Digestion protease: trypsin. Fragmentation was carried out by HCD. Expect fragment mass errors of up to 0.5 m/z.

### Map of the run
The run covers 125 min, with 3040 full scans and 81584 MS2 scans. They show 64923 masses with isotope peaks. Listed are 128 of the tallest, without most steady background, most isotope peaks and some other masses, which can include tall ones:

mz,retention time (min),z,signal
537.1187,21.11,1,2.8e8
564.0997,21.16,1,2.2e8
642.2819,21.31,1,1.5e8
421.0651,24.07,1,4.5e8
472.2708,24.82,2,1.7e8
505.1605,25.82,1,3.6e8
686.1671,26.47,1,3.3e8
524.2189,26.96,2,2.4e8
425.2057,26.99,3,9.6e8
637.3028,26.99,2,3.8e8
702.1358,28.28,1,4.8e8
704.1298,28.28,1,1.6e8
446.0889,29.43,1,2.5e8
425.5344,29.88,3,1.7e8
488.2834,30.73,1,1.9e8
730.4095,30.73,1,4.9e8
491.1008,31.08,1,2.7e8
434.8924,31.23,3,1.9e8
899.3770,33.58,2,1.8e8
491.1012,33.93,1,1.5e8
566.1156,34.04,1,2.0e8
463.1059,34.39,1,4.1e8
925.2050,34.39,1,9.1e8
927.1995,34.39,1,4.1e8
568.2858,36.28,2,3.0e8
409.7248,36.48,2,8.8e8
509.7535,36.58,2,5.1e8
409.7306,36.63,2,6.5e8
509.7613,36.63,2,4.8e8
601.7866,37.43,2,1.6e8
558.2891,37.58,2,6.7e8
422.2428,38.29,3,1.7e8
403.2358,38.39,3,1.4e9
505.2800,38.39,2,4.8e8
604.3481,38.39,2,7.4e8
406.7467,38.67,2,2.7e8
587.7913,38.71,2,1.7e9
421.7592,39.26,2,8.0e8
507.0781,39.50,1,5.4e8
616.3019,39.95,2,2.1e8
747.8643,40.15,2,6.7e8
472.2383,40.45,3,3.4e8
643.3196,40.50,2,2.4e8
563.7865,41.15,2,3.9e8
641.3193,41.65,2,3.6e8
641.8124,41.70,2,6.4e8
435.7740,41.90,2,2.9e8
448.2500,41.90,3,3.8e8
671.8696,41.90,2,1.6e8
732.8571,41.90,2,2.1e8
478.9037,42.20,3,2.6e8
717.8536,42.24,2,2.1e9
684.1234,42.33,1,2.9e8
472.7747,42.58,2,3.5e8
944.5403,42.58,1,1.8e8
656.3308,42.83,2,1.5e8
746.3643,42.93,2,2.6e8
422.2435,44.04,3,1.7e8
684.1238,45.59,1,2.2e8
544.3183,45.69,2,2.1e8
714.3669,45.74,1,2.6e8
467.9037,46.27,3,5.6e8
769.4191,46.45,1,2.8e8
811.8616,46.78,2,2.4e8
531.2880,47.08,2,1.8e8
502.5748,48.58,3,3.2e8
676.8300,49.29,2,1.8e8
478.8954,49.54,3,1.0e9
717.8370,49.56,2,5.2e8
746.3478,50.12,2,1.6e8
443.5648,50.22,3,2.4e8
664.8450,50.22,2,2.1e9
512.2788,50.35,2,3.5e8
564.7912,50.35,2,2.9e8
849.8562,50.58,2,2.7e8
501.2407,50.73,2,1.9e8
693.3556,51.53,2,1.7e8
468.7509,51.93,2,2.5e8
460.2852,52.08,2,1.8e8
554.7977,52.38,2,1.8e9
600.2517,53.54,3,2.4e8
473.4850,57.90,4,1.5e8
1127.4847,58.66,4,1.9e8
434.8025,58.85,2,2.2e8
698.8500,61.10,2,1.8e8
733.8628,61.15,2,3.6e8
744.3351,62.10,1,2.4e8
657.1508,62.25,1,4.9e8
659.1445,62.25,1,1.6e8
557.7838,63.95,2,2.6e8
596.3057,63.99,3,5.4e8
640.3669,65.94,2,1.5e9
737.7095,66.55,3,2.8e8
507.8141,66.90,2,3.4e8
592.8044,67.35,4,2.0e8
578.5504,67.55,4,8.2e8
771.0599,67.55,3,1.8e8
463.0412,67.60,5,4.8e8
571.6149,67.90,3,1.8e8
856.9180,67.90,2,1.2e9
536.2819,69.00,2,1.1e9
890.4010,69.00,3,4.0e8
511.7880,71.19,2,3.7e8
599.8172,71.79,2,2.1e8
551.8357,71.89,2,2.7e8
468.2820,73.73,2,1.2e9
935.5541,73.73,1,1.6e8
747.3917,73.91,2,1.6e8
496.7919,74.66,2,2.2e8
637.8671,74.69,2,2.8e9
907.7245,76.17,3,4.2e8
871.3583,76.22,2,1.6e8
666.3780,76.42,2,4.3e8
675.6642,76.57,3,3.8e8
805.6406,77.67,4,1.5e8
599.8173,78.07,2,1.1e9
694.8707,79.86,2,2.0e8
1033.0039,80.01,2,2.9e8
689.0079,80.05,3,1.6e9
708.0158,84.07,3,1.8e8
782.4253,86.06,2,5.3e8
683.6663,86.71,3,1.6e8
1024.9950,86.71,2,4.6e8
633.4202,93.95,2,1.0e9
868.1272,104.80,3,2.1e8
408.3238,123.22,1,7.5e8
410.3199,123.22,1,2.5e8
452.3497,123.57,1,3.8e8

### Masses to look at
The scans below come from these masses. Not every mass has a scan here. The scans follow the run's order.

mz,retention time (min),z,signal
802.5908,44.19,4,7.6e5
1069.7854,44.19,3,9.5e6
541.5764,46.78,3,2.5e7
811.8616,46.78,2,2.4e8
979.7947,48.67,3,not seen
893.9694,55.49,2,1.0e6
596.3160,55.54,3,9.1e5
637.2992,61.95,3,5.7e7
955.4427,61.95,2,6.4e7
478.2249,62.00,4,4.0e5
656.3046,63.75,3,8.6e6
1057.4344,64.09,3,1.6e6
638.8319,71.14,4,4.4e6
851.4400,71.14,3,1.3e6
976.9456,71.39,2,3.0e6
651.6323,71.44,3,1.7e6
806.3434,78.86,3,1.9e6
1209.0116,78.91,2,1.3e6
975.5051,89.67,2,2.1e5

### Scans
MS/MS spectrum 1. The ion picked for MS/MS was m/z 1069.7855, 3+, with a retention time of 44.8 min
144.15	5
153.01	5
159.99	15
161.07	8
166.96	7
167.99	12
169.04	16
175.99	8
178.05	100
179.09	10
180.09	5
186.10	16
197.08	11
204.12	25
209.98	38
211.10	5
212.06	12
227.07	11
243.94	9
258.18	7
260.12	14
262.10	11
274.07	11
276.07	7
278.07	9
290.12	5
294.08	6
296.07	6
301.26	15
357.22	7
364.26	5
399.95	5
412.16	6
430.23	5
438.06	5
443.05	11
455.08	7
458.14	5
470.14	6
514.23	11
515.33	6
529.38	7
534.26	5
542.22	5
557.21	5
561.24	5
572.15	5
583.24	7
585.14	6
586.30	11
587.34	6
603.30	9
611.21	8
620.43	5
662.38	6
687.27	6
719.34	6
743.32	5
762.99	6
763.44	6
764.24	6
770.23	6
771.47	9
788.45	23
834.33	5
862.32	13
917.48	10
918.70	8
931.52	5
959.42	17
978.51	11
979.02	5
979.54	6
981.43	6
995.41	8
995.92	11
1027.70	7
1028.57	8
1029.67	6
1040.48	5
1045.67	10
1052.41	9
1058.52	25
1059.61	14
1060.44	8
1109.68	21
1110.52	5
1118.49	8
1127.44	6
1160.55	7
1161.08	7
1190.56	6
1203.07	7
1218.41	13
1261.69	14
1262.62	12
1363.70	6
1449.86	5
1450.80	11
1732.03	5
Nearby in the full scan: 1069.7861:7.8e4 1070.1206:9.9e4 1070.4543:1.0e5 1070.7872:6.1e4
Peaks accounted for: 197.08 b2+, 301.26 y3+, 412.16 y4-H2O+, 430.23 y4+, 529.38 y5+, 542.22 b5+, 586.30 y6+, 687.27 y7+, 771.47 y8-NH3+, 788.45 y8+, 834.33 a7+, 862.32 b7+, 917.48 y9+, 959.42 b8+, 995.92 y19++, 1028.57 y10-NH3+, 1029.67 y10-NH3+ M+1, 1040.48 b9-H2O+, 1045.67 y10+, 1058.52 b9+, 1059.61 b9+ M+1, 1160.55 y11+, 1218.41 b10+, 1261.69 y12+, 1262.62 y12+ M+1, 1449.86 y14+
ID: VPTDEC(cam)C(cam)PVC(cam)PEGQESTTDQETTGVEGPK (99%)

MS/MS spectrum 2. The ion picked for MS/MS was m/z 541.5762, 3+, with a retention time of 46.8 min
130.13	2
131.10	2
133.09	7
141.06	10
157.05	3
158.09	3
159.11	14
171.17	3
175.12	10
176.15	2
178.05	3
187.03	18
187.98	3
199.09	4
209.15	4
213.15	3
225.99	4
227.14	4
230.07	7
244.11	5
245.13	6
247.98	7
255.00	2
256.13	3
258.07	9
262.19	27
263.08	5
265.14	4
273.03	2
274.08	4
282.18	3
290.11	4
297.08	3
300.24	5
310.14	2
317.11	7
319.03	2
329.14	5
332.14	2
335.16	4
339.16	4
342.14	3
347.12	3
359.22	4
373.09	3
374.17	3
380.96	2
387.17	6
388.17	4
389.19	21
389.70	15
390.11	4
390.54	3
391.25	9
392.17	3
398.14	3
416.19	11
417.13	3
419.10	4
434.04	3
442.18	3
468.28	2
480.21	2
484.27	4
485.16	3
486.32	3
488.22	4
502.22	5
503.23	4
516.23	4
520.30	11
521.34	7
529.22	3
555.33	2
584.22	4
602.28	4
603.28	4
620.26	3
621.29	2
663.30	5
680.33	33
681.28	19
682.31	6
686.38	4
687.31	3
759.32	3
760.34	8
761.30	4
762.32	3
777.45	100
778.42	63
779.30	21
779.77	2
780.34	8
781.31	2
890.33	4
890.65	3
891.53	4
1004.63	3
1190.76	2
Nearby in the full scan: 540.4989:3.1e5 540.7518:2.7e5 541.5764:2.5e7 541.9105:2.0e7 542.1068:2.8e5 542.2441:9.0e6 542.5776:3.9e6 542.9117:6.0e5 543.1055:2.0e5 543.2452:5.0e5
Peaks accounted for: 159.11 a2+, 175.12 y1+, 187.03 b2+, 256.13 b3-H2O+, 262.19 y2+, 274.08 b3+, 389.19 y6++, 391.25 y3+, 392.17 y3+ M+1, 416.19 b4-H2O+, 417.13 b4-H2O+ M+1, 520.30 y4+, 602.28 b6-H2O+, 620.26 b6+, 663.30 y5-NH3+, 680.33 y5+, 759.32 y6-H2O+, 760.34 y6-NH3+, 761.30 y6-NH3+ M+1, 777.45 y6+, 778.42 y6+ M+1
ID: GESC(cam)SVLLPC(cam)EESR (99%)

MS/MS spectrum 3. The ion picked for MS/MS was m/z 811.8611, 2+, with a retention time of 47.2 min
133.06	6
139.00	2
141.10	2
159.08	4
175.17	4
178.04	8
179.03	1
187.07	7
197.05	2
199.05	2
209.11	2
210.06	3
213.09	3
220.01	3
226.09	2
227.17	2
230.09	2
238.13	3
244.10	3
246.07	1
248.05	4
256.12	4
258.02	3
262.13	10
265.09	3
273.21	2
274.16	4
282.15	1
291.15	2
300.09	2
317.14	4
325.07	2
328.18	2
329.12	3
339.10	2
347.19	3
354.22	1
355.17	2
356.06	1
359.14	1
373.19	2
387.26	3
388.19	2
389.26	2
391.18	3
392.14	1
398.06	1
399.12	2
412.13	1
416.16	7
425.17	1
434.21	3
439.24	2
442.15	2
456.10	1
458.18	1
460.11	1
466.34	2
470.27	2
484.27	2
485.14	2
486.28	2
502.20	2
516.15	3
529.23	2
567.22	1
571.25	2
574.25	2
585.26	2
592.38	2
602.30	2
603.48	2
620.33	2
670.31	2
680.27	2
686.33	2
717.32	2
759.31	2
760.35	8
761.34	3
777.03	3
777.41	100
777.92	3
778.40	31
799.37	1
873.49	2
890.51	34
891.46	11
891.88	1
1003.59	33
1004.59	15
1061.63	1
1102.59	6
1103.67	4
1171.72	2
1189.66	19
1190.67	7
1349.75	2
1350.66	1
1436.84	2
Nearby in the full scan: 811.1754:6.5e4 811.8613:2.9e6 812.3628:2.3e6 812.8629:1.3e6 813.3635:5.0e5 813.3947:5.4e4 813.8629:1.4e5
Same neutral mass as scan 2, at another charge and at about the same time. Recurring here: scan 2's b2+, b3+, b6+, y1+, y2+, y3+, y5+ and y6+.
Peaks accounted for: 159.08 a2+, 175.17 y1+, 187.07 b2+, 244.10 y2-H2O+, 256.12 b3-H2O+, 262.13 y2+, 274.16 b3+, 373.19 y3-H2O+, 391.18 y3+, 416.16 b4-H2O+, 434.21 b4+, 602.30 b6-H2O+, 620.33 b6+, 680.27 y5+, 760.35 y6-NH3+, 761.34 y6-NH3+ M+1, 777.41 y6+, 873.49 y7-NH3+, 890.51 y7+, 891.46 y7+ M+1, 1003.59 y8+, 1004.59 y8+ M+1, 1102.59 y9+, 1189.66 y10+, 1190.67 y10+ M+1
ID: GESC(cam)SVLLPC(cam)EESR (99%)

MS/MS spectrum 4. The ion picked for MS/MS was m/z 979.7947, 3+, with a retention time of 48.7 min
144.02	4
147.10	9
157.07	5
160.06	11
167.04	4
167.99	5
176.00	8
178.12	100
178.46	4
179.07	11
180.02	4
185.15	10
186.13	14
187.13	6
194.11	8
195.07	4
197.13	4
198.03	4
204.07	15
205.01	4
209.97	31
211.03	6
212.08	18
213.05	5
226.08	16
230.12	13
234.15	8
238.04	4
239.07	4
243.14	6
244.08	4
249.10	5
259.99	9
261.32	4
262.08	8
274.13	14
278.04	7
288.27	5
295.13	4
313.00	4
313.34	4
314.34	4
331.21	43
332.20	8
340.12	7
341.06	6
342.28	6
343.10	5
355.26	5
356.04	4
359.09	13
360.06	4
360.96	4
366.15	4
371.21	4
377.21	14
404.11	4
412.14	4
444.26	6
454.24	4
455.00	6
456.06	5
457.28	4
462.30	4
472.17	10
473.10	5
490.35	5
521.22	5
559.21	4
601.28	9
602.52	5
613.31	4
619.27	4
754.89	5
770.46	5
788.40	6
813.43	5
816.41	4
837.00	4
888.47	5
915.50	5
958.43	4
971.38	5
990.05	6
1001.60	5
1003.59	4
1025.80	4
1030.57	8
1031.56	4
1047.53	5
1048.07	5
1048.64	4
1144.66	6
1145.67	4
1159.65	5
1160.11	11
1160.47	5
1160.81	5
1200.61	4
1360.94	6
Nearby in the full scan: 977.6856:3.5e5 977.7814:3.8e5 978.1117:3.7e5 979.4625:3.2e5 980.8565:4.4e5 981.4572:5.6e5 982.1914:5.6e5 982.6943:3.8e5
Peaks accounted for: 147.10 y1+, 212.08 b2-H2O+, 230.12 b2+, 234.15 y2+, 331.21 y3+, 359.09 b3-H2O+, 360.06 b3-H2O+ M+1, 377.21 b3+, 444.26 y4+, 472.17 b4-H2O+, 490.35 b4+, 601.28 b5-H2O+, 619.27 b5+, 770.46 y7-H2O+, 788.40 y7+, 958.43 b8+, 1030.57 y9+, 1031.56 y9+ M+1, 1047.53 y19++, 1144.66 b10+, 1160.11 y21++
ID: QTFLEPQNSVSSEETDDNKQN(deam)TLPSK (30%) / QTFLEPQNSVSSEETDDN(deam)KQNTLPSK (20%) / QTFLEPQNSVSSEETDDNKQNTLPSK as its M+1 isotope (20%) / QTFLEPQNSVSSEETDDNKQ(deam)NTLPSK (15%)

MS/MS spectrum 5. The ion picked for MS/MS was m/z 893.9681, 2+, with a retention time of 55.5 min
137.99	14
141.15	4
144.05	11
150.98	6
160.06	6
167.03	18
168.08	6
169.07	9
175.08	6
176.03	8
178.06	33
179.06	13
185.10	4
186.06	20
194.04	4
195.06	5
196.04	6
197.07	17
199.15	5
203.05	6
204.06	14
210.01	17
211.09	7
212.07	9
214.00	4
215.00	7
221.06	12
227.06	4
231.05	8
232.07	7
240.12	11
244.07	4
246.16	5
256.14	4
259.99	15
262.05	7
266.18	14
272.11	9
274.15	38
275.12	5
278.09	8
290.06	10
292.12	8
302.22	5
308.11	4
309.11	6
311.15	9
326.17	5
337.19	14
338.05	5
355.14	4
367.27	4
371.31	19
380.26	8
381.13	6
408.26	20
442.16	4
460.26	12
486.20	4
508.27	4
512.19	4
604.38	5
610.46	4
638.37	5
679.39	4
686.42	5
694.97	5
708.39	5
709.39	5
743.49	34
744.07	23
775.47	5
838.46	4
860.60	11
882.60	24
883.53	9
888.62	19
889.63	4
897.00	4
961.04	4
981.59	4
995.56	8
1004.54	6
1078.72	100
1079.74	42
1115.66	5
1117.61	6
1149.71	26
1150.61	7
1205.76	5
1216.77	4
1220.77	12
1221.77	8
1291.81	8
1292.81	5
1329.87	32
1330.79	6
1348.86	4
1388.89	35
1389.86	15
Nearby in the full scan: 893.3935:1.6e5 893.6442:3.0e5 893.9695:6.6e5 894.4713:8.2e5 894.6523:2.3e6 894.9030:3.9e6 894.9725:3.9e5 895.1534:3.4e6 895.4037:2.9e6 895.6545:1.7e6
Peaks accounted for: 175.08 y1+, 231.05 b2+, 274.15 a3+, 302.22 b3+, 371.31 y3+, 610.46 a7+, 638.37 b7+, 686.42 y6+, 694.97 y14++, 743.49 y15++, 882.60 y8+, 883.53 y8+ M+1, 981.59 y9+, 1078.72 y10+, 1079.74 y10+ M+1, 1149.71 y11+, 1150.61 y11+ M+1, 1220.77 y12+, 1221.77 y12+ M+1, 1291.81 y13+, 1292.81 y13+ M+1, 1388.89 y14+, 1389.86 y14+ M+1
ID: TEAPPAAAPVPVAEDVPR (99%)

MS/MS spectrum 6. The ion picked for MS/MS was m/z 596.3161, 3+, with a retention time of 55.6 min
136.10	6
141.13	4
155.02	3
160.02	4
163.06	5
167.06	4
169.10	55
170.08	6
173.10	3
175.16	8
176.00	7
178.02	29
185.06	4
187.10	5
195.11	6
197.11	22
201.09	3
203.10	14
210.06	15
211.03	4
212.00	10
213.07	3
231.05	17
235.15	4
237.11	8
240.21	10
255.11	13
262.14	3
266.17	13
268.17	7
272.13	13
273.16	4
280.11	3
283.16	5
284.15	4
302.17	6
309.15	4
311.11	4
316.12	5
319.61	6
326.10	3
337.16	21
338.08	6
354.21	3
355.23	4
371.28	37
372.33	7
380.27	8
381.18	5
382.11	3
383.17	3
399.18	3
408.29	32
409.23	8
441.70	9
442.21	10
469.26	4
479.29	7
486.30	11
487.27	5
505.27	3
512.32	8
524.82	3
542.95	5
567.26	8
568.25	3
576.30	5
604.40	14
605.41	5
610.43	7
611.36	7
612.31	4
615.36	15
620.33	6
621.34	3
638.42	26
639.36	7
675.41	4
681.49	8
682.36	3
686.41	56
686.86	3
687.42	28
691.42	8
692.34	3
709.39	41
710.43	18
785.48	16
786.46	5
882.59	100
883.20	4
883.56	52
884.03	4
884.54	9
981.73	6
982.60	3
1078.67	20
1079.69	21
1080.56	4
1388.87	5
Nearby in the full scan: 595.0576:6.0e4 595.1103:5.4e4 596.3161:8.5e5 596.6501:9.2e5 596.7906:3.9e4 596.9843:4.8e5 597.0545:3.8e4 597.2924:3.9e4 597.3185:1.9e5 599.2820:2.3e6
Same neutral mass as scan 5, at another charge and at about the same time. The peaks in common include scan 5's b7+, y1+, y3+, y6+, y8+, y9+, y10+ and y14+.
Peaks accounted for: 175.16 y1+, 203.10 a2+, 231.05 b2+, 255.11 y2-NH3+, 272.13 y2+, 302.17 b3+, 354.21 y3-NH3+, 371.28 y3+, 372.33 y3+ M+1, 399.18 b4+, 441.70 y8++, 469.26 y4-NH3+, 486.30 y4+, 487.27 y4+ M+1, 567.26 b6+, 568.25 b6+ M+1, 615.36 y5+, 620.33 b7-H2O+, 621.34 b7-H2O+ M+1, 638.42 b7+, 639.36 b7+ M+1, 686.41 y6+, 691.42 b8-H2O+, 692.34 b8-H2O+ M+1, 709.39 b8+, 710.43 b8+ M+1, 785.48 y7+, 786.46 y7+ M+1, 882.59 y8+, 981.73 y9+, 982.60 y9+ M+1, 1078.67 y10+, 1388.87 y14+
ID: TEAPPAAAPVPVAEDVPR (99%)

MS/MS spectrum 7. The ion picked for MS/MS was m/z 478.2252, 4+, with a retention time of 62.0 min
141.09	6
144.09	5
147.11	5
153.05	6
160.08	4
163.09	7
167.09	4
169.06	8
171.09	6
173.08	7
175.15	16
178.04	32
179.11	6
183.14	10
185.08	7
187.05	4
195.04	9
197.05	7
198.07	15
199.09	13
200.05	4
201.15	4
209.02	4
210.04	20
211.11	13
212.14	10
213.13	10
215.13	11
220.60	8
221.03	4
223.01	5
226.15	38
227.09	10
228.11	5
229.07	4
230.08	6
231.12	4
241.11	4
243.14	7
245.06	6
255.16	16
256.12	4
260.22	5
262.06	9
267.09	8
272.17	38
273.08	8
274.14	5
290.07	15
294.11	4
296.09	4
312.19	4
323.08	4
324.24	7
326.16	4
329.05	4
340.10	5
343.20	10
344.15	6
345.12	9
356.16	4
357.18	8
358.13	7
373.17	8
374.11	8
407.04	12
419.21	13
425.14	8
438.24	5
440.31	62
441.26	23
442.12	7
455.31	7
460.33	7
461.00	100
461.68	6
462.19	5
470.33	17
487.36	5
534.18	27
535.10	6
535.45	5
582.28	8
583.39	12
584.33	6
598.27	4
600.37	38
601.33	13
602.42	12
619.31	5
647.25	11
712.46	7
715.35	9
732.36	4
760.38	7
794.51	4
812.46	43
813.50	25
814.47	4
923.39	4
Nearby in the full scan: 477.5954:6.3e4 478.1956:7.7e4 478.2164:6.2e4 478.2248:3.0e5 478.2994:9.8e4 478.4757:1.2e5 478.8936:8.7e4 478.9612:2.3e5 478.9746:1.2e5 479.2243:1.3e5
Peaks accounted for: 175.15 y1+, 255.16 y2-NH3+, 262.06 a2+, 272.17 y2+, 290.07 b2+, 343.20 y3+, 419.21 b3+, 440.31 y4+, 441.26 y4+ M+1, 534.18 b4+, 535.10 b4+ M+1, 582.28 y5-H2O+, 600.37 y5+, 601.33 y5+ M+1, 647.25 b5+, 715.35 y6+, 760.38 b6+, 812.46 y7+, 813.50 y7+ M+1
ID: C(cam)EEDLLLPQPDC(cam)PAPR (99%)

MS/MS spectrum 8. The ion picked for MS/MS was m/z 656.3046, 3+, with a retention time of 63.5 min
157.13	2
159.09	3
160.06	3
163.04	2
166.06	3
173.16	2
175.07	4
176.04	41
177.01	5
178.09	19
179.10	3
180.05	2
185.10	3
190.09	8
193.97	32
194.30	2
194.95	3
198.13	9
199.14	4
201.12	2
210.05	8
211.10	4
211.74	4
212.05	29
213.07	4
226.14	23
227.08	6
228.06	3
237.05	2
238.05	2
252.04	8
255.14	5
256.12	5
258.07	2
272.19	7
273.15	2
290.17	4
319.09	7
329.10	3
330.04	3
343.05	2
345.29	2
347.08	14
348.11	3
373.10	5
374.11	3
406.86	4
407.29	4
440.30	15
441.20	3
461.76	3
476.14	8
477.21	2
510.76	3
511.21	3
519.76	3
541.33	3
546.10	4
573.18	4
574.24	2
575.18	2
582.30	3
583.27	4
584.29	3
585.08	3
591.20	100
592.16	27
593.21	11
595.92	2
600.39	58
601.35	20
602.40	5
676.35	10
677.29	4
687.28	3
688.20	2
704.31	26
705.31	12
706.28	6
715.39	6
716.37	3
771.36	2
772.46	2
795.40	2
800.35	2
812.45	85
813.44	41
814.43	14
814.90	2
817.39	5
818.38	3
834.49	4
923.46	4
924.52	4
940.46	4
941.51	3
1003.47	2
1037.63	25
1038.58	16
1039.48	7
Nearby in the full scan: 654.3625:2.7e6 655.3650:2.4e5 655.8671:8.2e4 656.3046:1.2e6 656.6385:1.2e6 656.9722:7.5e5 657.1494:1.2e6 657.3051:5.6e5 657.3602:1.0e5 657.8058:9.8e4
Compared with scan 7, this peptide measures about 57.02 Da heavier. Shared peaks include that scan's y1+, y2+, y4+, y5+, y6+ and y7+. Shifted by that mass: that scan's b2+ to 347.08, b3+ to 476.14, b4+ to 591.20, b5+ to 704.31, b6+ to 817.39.
Peaks accounted for: 157.13 y1-H2O+, 175.07 y1+, 190.09 a1+, 272.19 y2+, 329.10 b2-H2O+, 347.08 b2+, 440.30 y4+, 441.20 y4+ M+1, 476.14 b3+, 477.21 b3+ M+1, 573.18 b4-H2O+, 582.30 y5-H2O+, 583.27 y5-NH3+, 591.20 b4+, 592.16 b4+ M+1, 600.39 y5+, 601.35 y5+ M+1, 704.31 b5+, 705.31 b5+ M+1, 715.39 y6+, 716.37 y6+ M+1, 795.40 y7-NH3+, 812.45 y7+, 813.44 y7+ M+1, 817.39 b6+, 818.38 b6+ M+1, 940.46 y8+, 941.51 y8+ M+1, 1037.63 y9+, 1038.58 y9+ M+1
ID: (cam)-C(cam)EEDLLLPQPDC(cam)PAPR (60%) / C(cam)E(cam)EDLLLPQPDC(cam)PAPR (10%)
Same sequence; the site is what is uncertain.

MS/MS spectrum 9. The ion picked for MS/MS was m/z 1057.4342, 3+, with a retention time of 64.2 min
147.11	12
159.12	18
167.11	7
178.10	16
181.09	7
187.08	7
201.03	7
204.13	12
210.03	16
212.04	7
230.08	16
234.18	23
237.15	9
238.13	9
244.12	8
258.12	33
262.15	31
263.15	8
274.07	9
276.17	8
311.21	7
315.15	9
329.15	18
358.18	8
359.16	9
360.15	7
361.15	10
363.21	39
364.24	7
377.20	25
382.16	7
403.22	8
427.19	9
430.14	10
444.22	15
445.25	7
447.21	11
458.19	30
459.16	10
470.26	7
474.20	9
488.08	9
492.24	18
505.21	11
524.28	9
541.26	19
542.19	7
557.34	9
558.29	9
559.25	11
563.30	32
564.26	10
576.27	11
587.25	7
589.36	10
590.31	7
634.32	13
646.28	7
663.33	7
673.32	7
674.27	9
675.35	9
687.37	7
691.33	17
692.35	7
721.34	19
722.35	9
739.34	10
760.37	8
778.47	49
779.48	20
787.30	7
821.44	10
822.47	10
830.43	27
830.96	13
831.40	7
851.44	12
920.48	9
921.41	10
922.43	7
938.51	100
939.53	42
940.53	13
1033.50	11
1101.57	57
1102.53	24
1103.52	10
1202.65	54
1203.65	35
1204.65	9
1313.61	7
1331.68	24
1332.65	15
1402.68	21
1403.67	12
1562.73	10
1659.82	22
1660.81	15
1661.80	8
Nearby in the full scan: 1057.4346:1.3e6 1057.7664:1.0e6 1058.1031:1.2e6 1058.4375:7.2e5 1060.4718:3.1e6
Peaks accounted for: 147.11 y1+, 159.12 imm. W, 234.18 a2+, 244.12 b2-H2O+, 258.12 y2-H2O+, 262.15 b2+, 276.17 y2+, 359.16 b3-H2O+, 363.21 y3+, 364.24 y3+ M+1, 377.20 b3+, 430.14 b4-H2O+, 474.20 y4-H2O+, 492.24 y4+, 505.21 b5+, 563.30 y5+, 564.26 y5+ M+1, 634.32 y6+, 663.33 a6+, 673.32 b6-H2O+, 674.27 b6-NH3+, 691.33 b6+, 692.35 b6+ M+1, 721.34 y7+, 722.35 y7+ M+1, 760.37 y8-H2O+, 778.47 y8+, 779.48 y8+ M+1, 787.30 b15-H2O++, 851.44 b7+, 921.41 b8-NH3+ or y9-NH3+, 938.51 y9+, 939.53 y9+ M+1, 1033.50 b9-H2O+, 1101.57 y10+, 1102.53 y10+ M+1, 1202.65 y11+, 1203.65 y11+ M+1, 1313.61 y12-H2O+, 1331.68 y12+, 1332.65 y12+ M+1
ID: NFDAGWC(cam)SIGASNNPC(cam)SETYC(cam)GSAAESEK as its M+1 isotope (85%)

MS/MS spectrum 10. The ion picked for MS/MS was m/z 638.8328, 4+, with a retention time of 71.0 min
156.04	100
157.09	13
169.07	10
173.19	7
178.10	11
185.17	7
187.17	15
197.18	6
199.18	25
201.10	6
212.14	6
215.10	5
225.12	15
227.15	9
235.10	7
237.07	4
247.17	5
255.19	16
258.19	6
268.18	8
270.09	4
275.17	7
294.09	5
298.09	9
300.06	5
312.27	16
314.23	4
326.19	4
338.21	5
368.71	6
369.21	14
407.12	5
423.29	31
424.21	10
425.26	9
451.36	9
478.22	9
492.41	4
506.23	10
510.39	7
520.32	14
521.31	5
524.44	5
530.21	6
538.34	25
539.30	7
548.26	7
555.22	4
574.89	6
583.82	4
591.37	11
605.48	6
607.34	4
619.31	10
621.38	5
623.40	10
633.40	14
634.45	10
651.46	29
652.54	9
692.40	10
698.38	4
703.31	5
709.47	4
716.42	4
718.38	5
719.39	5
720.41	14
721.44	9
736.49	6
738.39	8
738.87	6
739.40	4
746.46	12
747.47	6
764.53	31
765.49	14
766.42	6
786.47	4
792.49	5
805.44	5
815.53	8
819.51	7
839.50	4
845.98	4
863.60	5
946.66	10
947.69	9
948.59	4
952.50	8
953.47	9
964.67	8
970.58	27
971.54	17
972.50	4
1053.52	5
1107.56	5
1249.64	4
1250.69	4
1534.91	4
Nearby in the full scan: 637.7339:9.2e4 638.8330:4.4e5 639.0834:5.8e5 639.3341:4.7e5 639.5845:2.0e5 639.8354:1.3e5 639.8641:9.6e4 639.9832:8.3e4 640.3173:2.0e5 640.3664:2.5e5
Peaks accounted for: 156.04 y1+, 199.18 a2+, 212.14 y4++, 227.15 b2+, 255.19 y2+, 314.23 b3+, 326.19 y3+, 423.29 y4+, 424.21 y4+ M+1, 451.36 b4+, 506.23 y5-H2O+, 510.39 a5+, 520.32 b5-H2O+, 521.31 b5-H2O+ M+1, 538.34 b5+, 539.30 b5+ M+1, 574.89 b11++, 633.40 b6-H2O+, 651.46 b6+, 652.54 b6+ M+1, 736.49 a7+, 738.39 y13++, 746.46 b7-H2O+, 747.47 b7-H2O+ M+1, 764.53 b7+, 765.49 b7+ M+1, 786.47 y7+, 863.60 b8+, 946.66 b9-H2O+, 952.50 y9-H2O+, 964.67 b9+, 970.58 y9+, 971.54 y9+ M+1, 1107.56 y10+
ID: LLSHSLLVTLAC(cam)HHPSDFTPAVH (99%)

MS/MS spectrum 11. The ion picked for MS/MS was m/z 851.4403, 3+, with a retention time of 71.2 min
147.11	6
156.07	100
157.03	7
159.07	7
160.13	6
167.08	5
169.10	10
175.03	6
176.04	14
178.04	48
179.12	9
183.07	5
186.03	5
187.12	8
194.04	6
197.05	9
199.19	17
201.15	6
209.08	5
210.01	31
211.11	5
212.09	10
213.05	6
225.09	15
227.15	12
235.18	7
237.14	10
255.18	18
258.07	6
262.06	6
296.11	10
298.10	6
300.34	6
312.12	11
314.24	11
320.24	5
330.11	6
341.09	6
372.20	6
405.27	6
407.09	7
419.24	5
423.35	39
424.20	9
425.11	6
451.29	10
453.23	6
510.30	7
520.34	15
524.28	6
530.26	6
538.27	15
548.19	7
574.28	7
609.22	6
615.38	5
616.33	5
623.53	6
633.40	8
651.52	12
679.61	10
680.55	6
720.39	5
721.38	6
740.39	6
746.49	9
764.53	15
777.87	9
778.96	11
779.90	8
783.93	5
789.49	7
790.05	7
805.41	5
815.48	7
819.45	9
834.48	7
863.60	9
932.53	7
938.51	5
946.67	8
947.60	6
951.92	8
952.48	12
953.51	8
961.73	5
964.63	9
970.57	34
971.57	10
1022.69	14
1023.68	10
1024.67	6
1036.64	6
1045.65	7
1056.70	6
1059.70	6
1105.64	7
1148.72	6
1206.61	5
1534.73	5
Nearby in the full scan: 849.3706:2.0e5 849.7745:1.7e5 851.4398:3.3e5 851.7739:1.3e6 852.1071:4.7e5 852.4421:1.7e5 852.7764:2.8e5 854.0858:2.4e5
The same neutral mass as scan 10, in a different charge state and at about the same time. The peaks in common include that scan's b7+, b8+, b9+, y1+, y2+, y4+, y4++ and y9+.
Peaks accounted for: 156.07 y1+, 199.19 a2+, 212.09 y4++, 227.15 b2+, 237.14 y2-H2O+, 255.18 y2+, 296.11 b3-H2O+, 314.24 b3+, 405.27 y4-H2O+, 423.35 y4+, 424.20 y4+ M+1, 451.29 b4+, 520.34 b5-H2O+, 524.28 y5+, 538.27 b5+, 633.40 b6-H2O+, 651.52 b6+, 746.49 b7-H2O+, 764.53 b7+, 863.60 b8+, 946.67 b9-H2O+, 947.60 b9-H2O+ M+1, 951.92 y17++, 952.48 y9-H2O+, 953.51 y9-H2O+ M+1, 964.63 b9+, 970.57 y9+, 971.57 y9+ M+1, 1059.70 b10-H2O+, 1148.72 b11+
ID: LLSHSLLVTLAC(cam)HHPSDFTPAVH (99%)

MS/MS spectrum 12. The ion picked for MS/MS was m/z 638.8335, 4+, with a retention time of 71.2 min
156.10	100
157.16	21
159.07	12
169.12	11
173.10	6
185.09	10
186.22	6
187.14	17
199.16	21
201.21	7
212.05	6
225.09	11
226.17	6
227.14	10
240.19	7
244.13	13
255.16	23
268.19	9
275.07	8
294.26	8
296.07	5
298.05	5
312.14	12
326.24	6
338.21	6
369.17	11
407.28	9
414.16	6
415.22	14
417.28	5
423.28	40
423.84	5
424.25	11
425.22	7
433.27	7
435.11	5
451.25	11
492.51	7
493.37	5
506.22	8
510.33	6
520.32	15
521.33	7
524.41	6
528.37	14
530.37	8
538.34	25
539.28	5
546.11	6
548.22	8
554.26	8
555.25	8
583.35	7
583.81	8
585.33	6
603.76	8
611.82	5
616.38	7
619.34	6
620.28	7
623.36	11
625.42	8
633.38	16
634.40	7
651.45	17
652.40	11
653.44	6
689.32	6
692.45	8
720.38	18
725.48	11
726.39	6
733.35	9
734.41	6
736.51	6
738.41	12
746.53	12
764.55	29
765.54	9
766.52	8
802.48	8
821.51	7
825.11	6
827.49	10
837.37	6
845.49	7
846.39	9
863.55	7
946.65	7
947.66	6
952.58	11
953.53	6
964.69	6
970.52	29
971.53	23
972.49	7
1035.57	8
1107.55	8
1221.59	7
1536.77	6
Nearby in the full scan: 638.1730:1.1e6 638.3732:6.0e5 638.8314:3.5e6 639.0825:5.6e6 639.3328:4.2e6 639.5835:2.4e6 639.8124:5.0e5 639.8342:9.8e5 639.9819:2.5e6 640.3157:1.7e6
The same precursor as scan 10 and at about the same time. Shared peaks include that scan's b9+, y1+, y2+, y3+, y4+, y9+, y10+ and y13++.
Peaks accounted for: 156.10 y1+, 199.16 a2+, 227.14 b2+, 255.16 y2+, 326.24 y3+, 423.28 y4+, 433.27 b4-H2O+, 451.25 b4+, 506.22 y5-H2O+, 510.33 a5+, 520.32 b5-H2O+, 524.41 y5+, 528.37 b14+++, 538.34 b5+, 539.28 b5+ M+1, 554.26 y10++, 633.38 b6-H2O+, 634.40 b6-H2O+ M+1, 651.45 b6+, 736.51 a7+, 738.41 y13++, 746.53 b7-H2O+, 764.55 b7+, 765.54 b7+ M+1, 863.55 b8+, 946.65 b9-H2O+, 952.58 y9-H2O+, 953.53 y9-H2O+ M+1, 964.69 b9+, 970.52 y9+, 1107.55 y10+
ID: LLSHSLLVTLAC(cam)HHPSDFTPAVH (99%)

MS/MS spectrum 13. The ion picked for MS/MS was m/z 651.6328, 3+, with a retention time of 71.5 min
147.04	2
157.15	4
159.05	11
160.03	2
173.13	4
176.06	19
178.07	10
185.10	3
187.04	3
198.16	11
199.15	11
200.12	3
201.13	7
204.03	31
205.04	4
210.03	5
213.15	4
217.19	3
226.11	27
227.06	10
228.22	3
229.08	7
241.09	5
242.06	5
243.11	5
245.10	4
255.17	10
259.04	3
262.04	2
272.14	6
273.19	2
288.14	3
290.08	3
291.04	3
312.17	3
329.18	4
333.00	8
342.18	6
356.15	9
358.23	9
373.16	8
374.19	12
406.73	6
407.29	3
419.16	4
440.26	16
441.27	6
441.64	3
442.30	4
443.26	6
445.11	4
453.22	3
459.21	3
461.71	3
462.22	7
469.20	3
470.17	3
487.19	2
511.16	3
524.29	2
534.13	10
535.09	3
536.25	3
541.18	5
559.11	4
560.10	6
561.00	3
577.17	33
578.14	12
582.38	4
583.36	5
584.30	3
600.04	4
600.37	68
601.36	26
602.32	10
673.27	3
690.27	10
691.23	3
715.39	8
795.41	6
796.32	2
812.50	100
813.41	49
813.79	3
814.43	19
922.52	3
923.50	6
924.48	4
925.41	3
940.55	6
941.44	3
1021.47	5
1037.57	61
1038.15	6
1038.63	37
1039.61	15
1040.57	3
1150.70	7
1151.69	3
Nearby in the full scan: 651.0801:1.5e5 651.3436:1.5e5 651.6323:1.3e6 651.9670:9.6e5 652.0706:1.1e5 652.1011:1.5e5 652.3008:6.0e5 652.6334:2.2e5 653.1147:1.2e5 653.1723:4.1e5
Compared with scan 7, this peptide measures about 43.00 Da heavier. Recurring here: that scan's y2+, y4+, y5+, y6+ and y7+. Shifted by that mass: that scan's b2+ to 333.00, b4+ to 577.17, b5+ to 690.27.
Peaks accounted for: 157.15 y1-H2O+, 176.06 a1+, 204.03 b1+, 255.17 y2-NH3+, 272.14 y2+, 333.00 b2+, 358.23 y6++, 440.26 y4+, 441.27 y4+ M+1, 577.17 b4+, 578.14 b4+ M+1, 600.37 y5+, 601.36 y5+ M+1, 690.27 b5+, 691.23 b5+ M+1, 715.39 y6+, 795.41 y7-NH3+, 796.32 y7-NH3+ M+1, 812.50 y7+, 813.41 y7+ M+1, 940.55 y8+, 941.44 y8+ M+1, 1037.57 y9+
ID: (carb)-C(cam)EEDLLLPQPDC(cam)PAPR (90%)

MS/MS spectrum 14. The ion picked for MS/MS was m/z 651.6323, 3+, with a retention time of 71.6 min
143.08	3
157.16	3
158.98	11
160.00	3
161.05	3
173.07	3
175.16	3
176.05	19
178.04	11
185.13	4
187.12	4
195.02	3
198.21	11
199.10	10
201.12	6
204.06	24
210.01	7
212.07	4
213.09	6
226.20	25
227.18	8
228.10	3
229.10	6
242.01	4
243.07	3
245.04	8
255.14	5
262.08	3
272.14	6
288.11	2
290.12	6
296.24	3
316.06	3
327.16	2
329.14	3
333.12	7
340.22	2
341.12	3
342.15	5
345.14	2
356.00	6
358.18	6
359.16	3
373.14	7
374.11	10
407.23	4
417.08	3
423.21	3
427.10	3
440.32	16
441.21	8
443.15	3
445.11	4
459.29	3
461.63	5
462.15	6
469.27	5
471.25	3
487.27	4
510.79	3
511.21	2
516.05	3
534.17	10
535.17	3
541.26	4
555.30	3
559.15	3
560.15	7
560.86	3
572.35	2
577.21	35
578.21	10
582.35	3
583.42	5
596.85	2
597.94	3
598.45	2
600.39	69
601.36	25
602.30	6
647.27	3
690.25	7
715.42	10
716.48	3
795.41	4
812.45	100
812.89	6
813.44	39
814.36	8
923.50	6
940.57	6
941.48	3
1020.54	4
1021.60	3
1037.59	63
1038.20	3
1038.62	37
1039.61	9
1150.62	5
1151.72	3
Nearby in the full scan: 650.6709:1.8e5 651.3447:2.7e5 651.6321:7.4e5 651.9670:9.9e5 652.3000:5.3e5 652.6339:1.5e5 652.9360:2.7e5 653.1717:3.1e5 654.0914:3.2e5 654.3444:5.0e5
Same precursor as scan 13 and at about the same time. The peaks in common include that scan's b4+, b5+, y4+, y5+, y6+, y7+, y8+ and y9+.
Peaks accounted for: 157.16 y1-H2O+, 175.16 y1+, 176.05 a1+, 204.06 b1+, 333.12 b2+, 440.32 y4+, 577.21 b4+, 578.21 b4+ M+1, 582.35 y5-H2O+, 600.39 y5+, 601.36 y5+ M+1, 690.25 b5+, 715.42 y6+, 716.48 y6+ M+1, 795.41 y7-NH3+, 812.45 y7+, 940.57 y8+, 941.48 y8+ M+1, 1037.59 y9+, 1150.62 y10+, 1151.72 y10+ M+1
ID: (carb)-C(cam)EEDLLLPQPDC(cam)PAPR (90%)

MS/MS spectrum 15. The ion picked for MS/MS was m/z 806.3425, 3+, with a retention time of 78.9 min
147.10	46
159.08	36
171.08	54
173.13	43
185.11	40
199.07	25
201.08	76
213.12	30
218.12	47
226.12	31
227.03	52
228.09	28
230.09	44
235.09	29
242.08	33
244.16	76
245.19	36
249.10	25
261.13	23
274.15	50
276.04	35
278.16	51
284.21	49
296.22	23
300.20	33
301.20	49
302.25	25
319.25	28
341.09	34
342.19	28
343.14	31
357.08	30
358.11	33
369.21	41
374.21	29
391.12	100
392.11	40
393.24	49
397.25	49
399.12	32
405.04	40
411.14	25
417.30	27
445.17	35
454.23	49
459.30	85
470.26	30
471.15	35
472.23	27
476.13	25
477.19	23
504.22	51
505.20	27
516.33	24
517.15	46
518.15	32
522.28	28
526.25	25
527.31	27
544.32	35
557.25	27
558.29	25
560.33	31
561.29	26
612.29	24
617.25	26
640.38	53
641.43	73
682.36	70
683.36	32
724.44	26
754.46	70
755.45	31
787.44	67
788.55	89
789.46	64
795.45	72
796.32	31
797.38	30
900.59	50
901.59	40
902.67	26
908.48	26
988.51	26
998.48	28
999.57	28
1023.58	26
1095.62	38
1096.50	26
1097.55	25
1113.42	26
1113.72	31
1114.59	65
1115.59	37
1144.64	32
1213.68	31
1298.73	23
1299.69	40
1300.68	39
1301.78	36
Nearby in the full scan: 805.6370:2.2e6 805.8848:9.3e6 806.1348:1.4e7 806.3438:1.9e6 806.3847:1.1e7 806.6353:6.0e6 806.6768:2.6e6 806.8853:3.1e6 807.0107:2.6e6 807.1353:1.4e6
Peaks accounted for: 147.10 y1+, 261.13 y2-NH3+, 274.15 b2+, 278.16 y2+, 393.24 y3+, 522.28 y4+, 560.33 b10++, 640.38 b11++, 682.36 y5+, 683.36 y5+ M+1, 795.45 y6+, 796.32 y6+ M+1, 908.48 y7+, 988.51 b9-H2O+, 1023.58 y8+
ID: IC(cam)VC(cam)DTGTVLC(cam)DDIIC(cam)EDMK (99%)

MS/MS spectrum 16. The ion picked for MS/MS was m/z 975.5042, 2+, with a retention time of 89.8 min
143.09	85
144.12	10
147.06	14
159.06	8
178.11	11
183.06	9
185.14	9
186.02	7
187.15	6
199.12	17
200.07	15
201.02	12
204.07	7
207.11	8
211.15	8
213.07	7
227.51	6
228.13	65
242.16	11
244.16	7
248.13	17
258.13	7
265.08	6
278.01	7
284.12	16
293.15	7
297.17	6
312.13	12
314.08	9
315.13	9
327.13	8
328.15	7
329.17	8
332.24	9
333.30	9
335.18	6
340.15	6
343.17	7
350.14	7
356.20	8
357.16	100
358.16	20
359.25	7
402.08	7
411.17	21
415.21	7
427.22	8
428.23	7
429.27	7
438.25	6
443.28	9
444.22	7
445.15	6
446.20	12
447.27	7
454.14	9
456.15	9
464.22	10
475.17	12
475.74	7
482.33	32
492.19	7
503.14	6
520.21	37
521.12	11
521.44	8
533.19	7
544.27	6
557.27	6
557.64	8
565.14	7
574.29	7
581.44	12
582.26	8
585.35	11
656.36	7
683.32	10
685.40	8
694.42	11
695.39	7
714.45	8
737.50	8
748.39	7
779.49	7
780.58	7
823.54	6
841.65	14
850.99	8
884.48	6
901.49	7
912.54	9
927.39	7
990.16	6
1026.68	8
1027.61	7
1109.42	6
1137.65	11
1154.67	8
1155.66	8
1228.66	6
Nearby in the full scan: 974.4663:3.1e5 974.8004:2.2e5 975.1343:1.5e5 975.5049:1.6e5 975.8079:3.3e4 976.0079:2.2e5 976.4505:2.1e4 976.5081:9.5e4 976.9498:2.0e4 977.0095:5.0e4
Peaks accounted for: 143.09 a1+, 147.06 y1+, 228.13 b2+, 248.13 y2+, 329.17 a3+, 357.16 b3+, 358.16 b3+ M+1, 411.17 y3+, 464.22 y4-H2O+, 482.33 y4+, 492.19 a4+, 520.21 b4+, 521.12 b4+ M+1, 581.44 y5+, 683.32 b5+, 694.42 y6+, 823.54 y7-H2O+, 912.54 y8+, 1026.68 y9+, 1154.67 y10+
ID: (cam)-LGEYYLQNAFLVAYTK (75%)

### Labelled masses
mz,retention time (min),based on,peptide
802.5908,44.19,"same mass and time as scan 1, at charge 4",VPTDEC(cam)C(cam)PVC(cam)PEGQESTTDQETTGVEGPK
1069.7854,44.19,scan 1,VPTDEC(cam)C(cam)PVC(cam)PEGQESTTDQETTGVEGPK
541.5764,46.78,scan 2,GESC(cam)SVLLPC(cam)EESR
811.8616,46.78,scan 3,GESC(cam)SVLLPC(cam)EESR
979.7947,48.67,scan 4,QTFLEPQNSVSSEETDDNKQN(deam)TLPSK (modification uncertain)
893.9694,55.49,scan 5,TEAPPAAAPVPVAEDVPR
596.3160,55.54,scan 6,TEAPPAAAPVPVAEDVPR
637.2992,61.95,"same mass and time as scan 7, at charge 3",C(cam)EEDLLLPQPDC(cam)PAPR
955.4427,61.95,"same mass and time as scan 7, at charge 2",C(cam)EEDLLLPQPDC(cam)PAPR
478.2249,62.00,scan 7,C(cam)EEDLLLPQPDC(cam)PAPR
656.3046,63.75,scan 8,(cam)-C(cam)EEDLLLPQPDC(cam)PAPR (uncertain)
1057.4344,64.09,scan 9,NFDAGWC(cam)SIGASNNPC(cam)SETYC(cam)GSAAESEK as its M+1 isotope
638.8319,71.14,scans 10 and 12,LLSHSLLVTLAC(cam)HHPSDFTPAVH
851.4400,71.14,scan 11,LLSHSLLVTLAC(cam)HHPSDFTPAVH
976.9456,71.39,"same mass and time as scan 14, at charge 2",(carb)-C(cam)EEDLLLPQPDC(cam)PAPR
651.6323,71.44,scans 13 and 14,(carb)-C(cam)EEDLLLPQPDC(cam)PAPR
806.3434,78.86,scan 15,IC(cam)VC(cam)DTGTVLC(cam)DDIIC(cam)EDMK
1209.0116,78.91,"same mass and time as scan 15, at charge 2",IC(cam)VC(cam)DTGTVLC(cam)DDIIC(cam)EDMK
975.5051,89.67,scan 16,(cam)-LGEYYLQNAFLVAYTK (uncertain)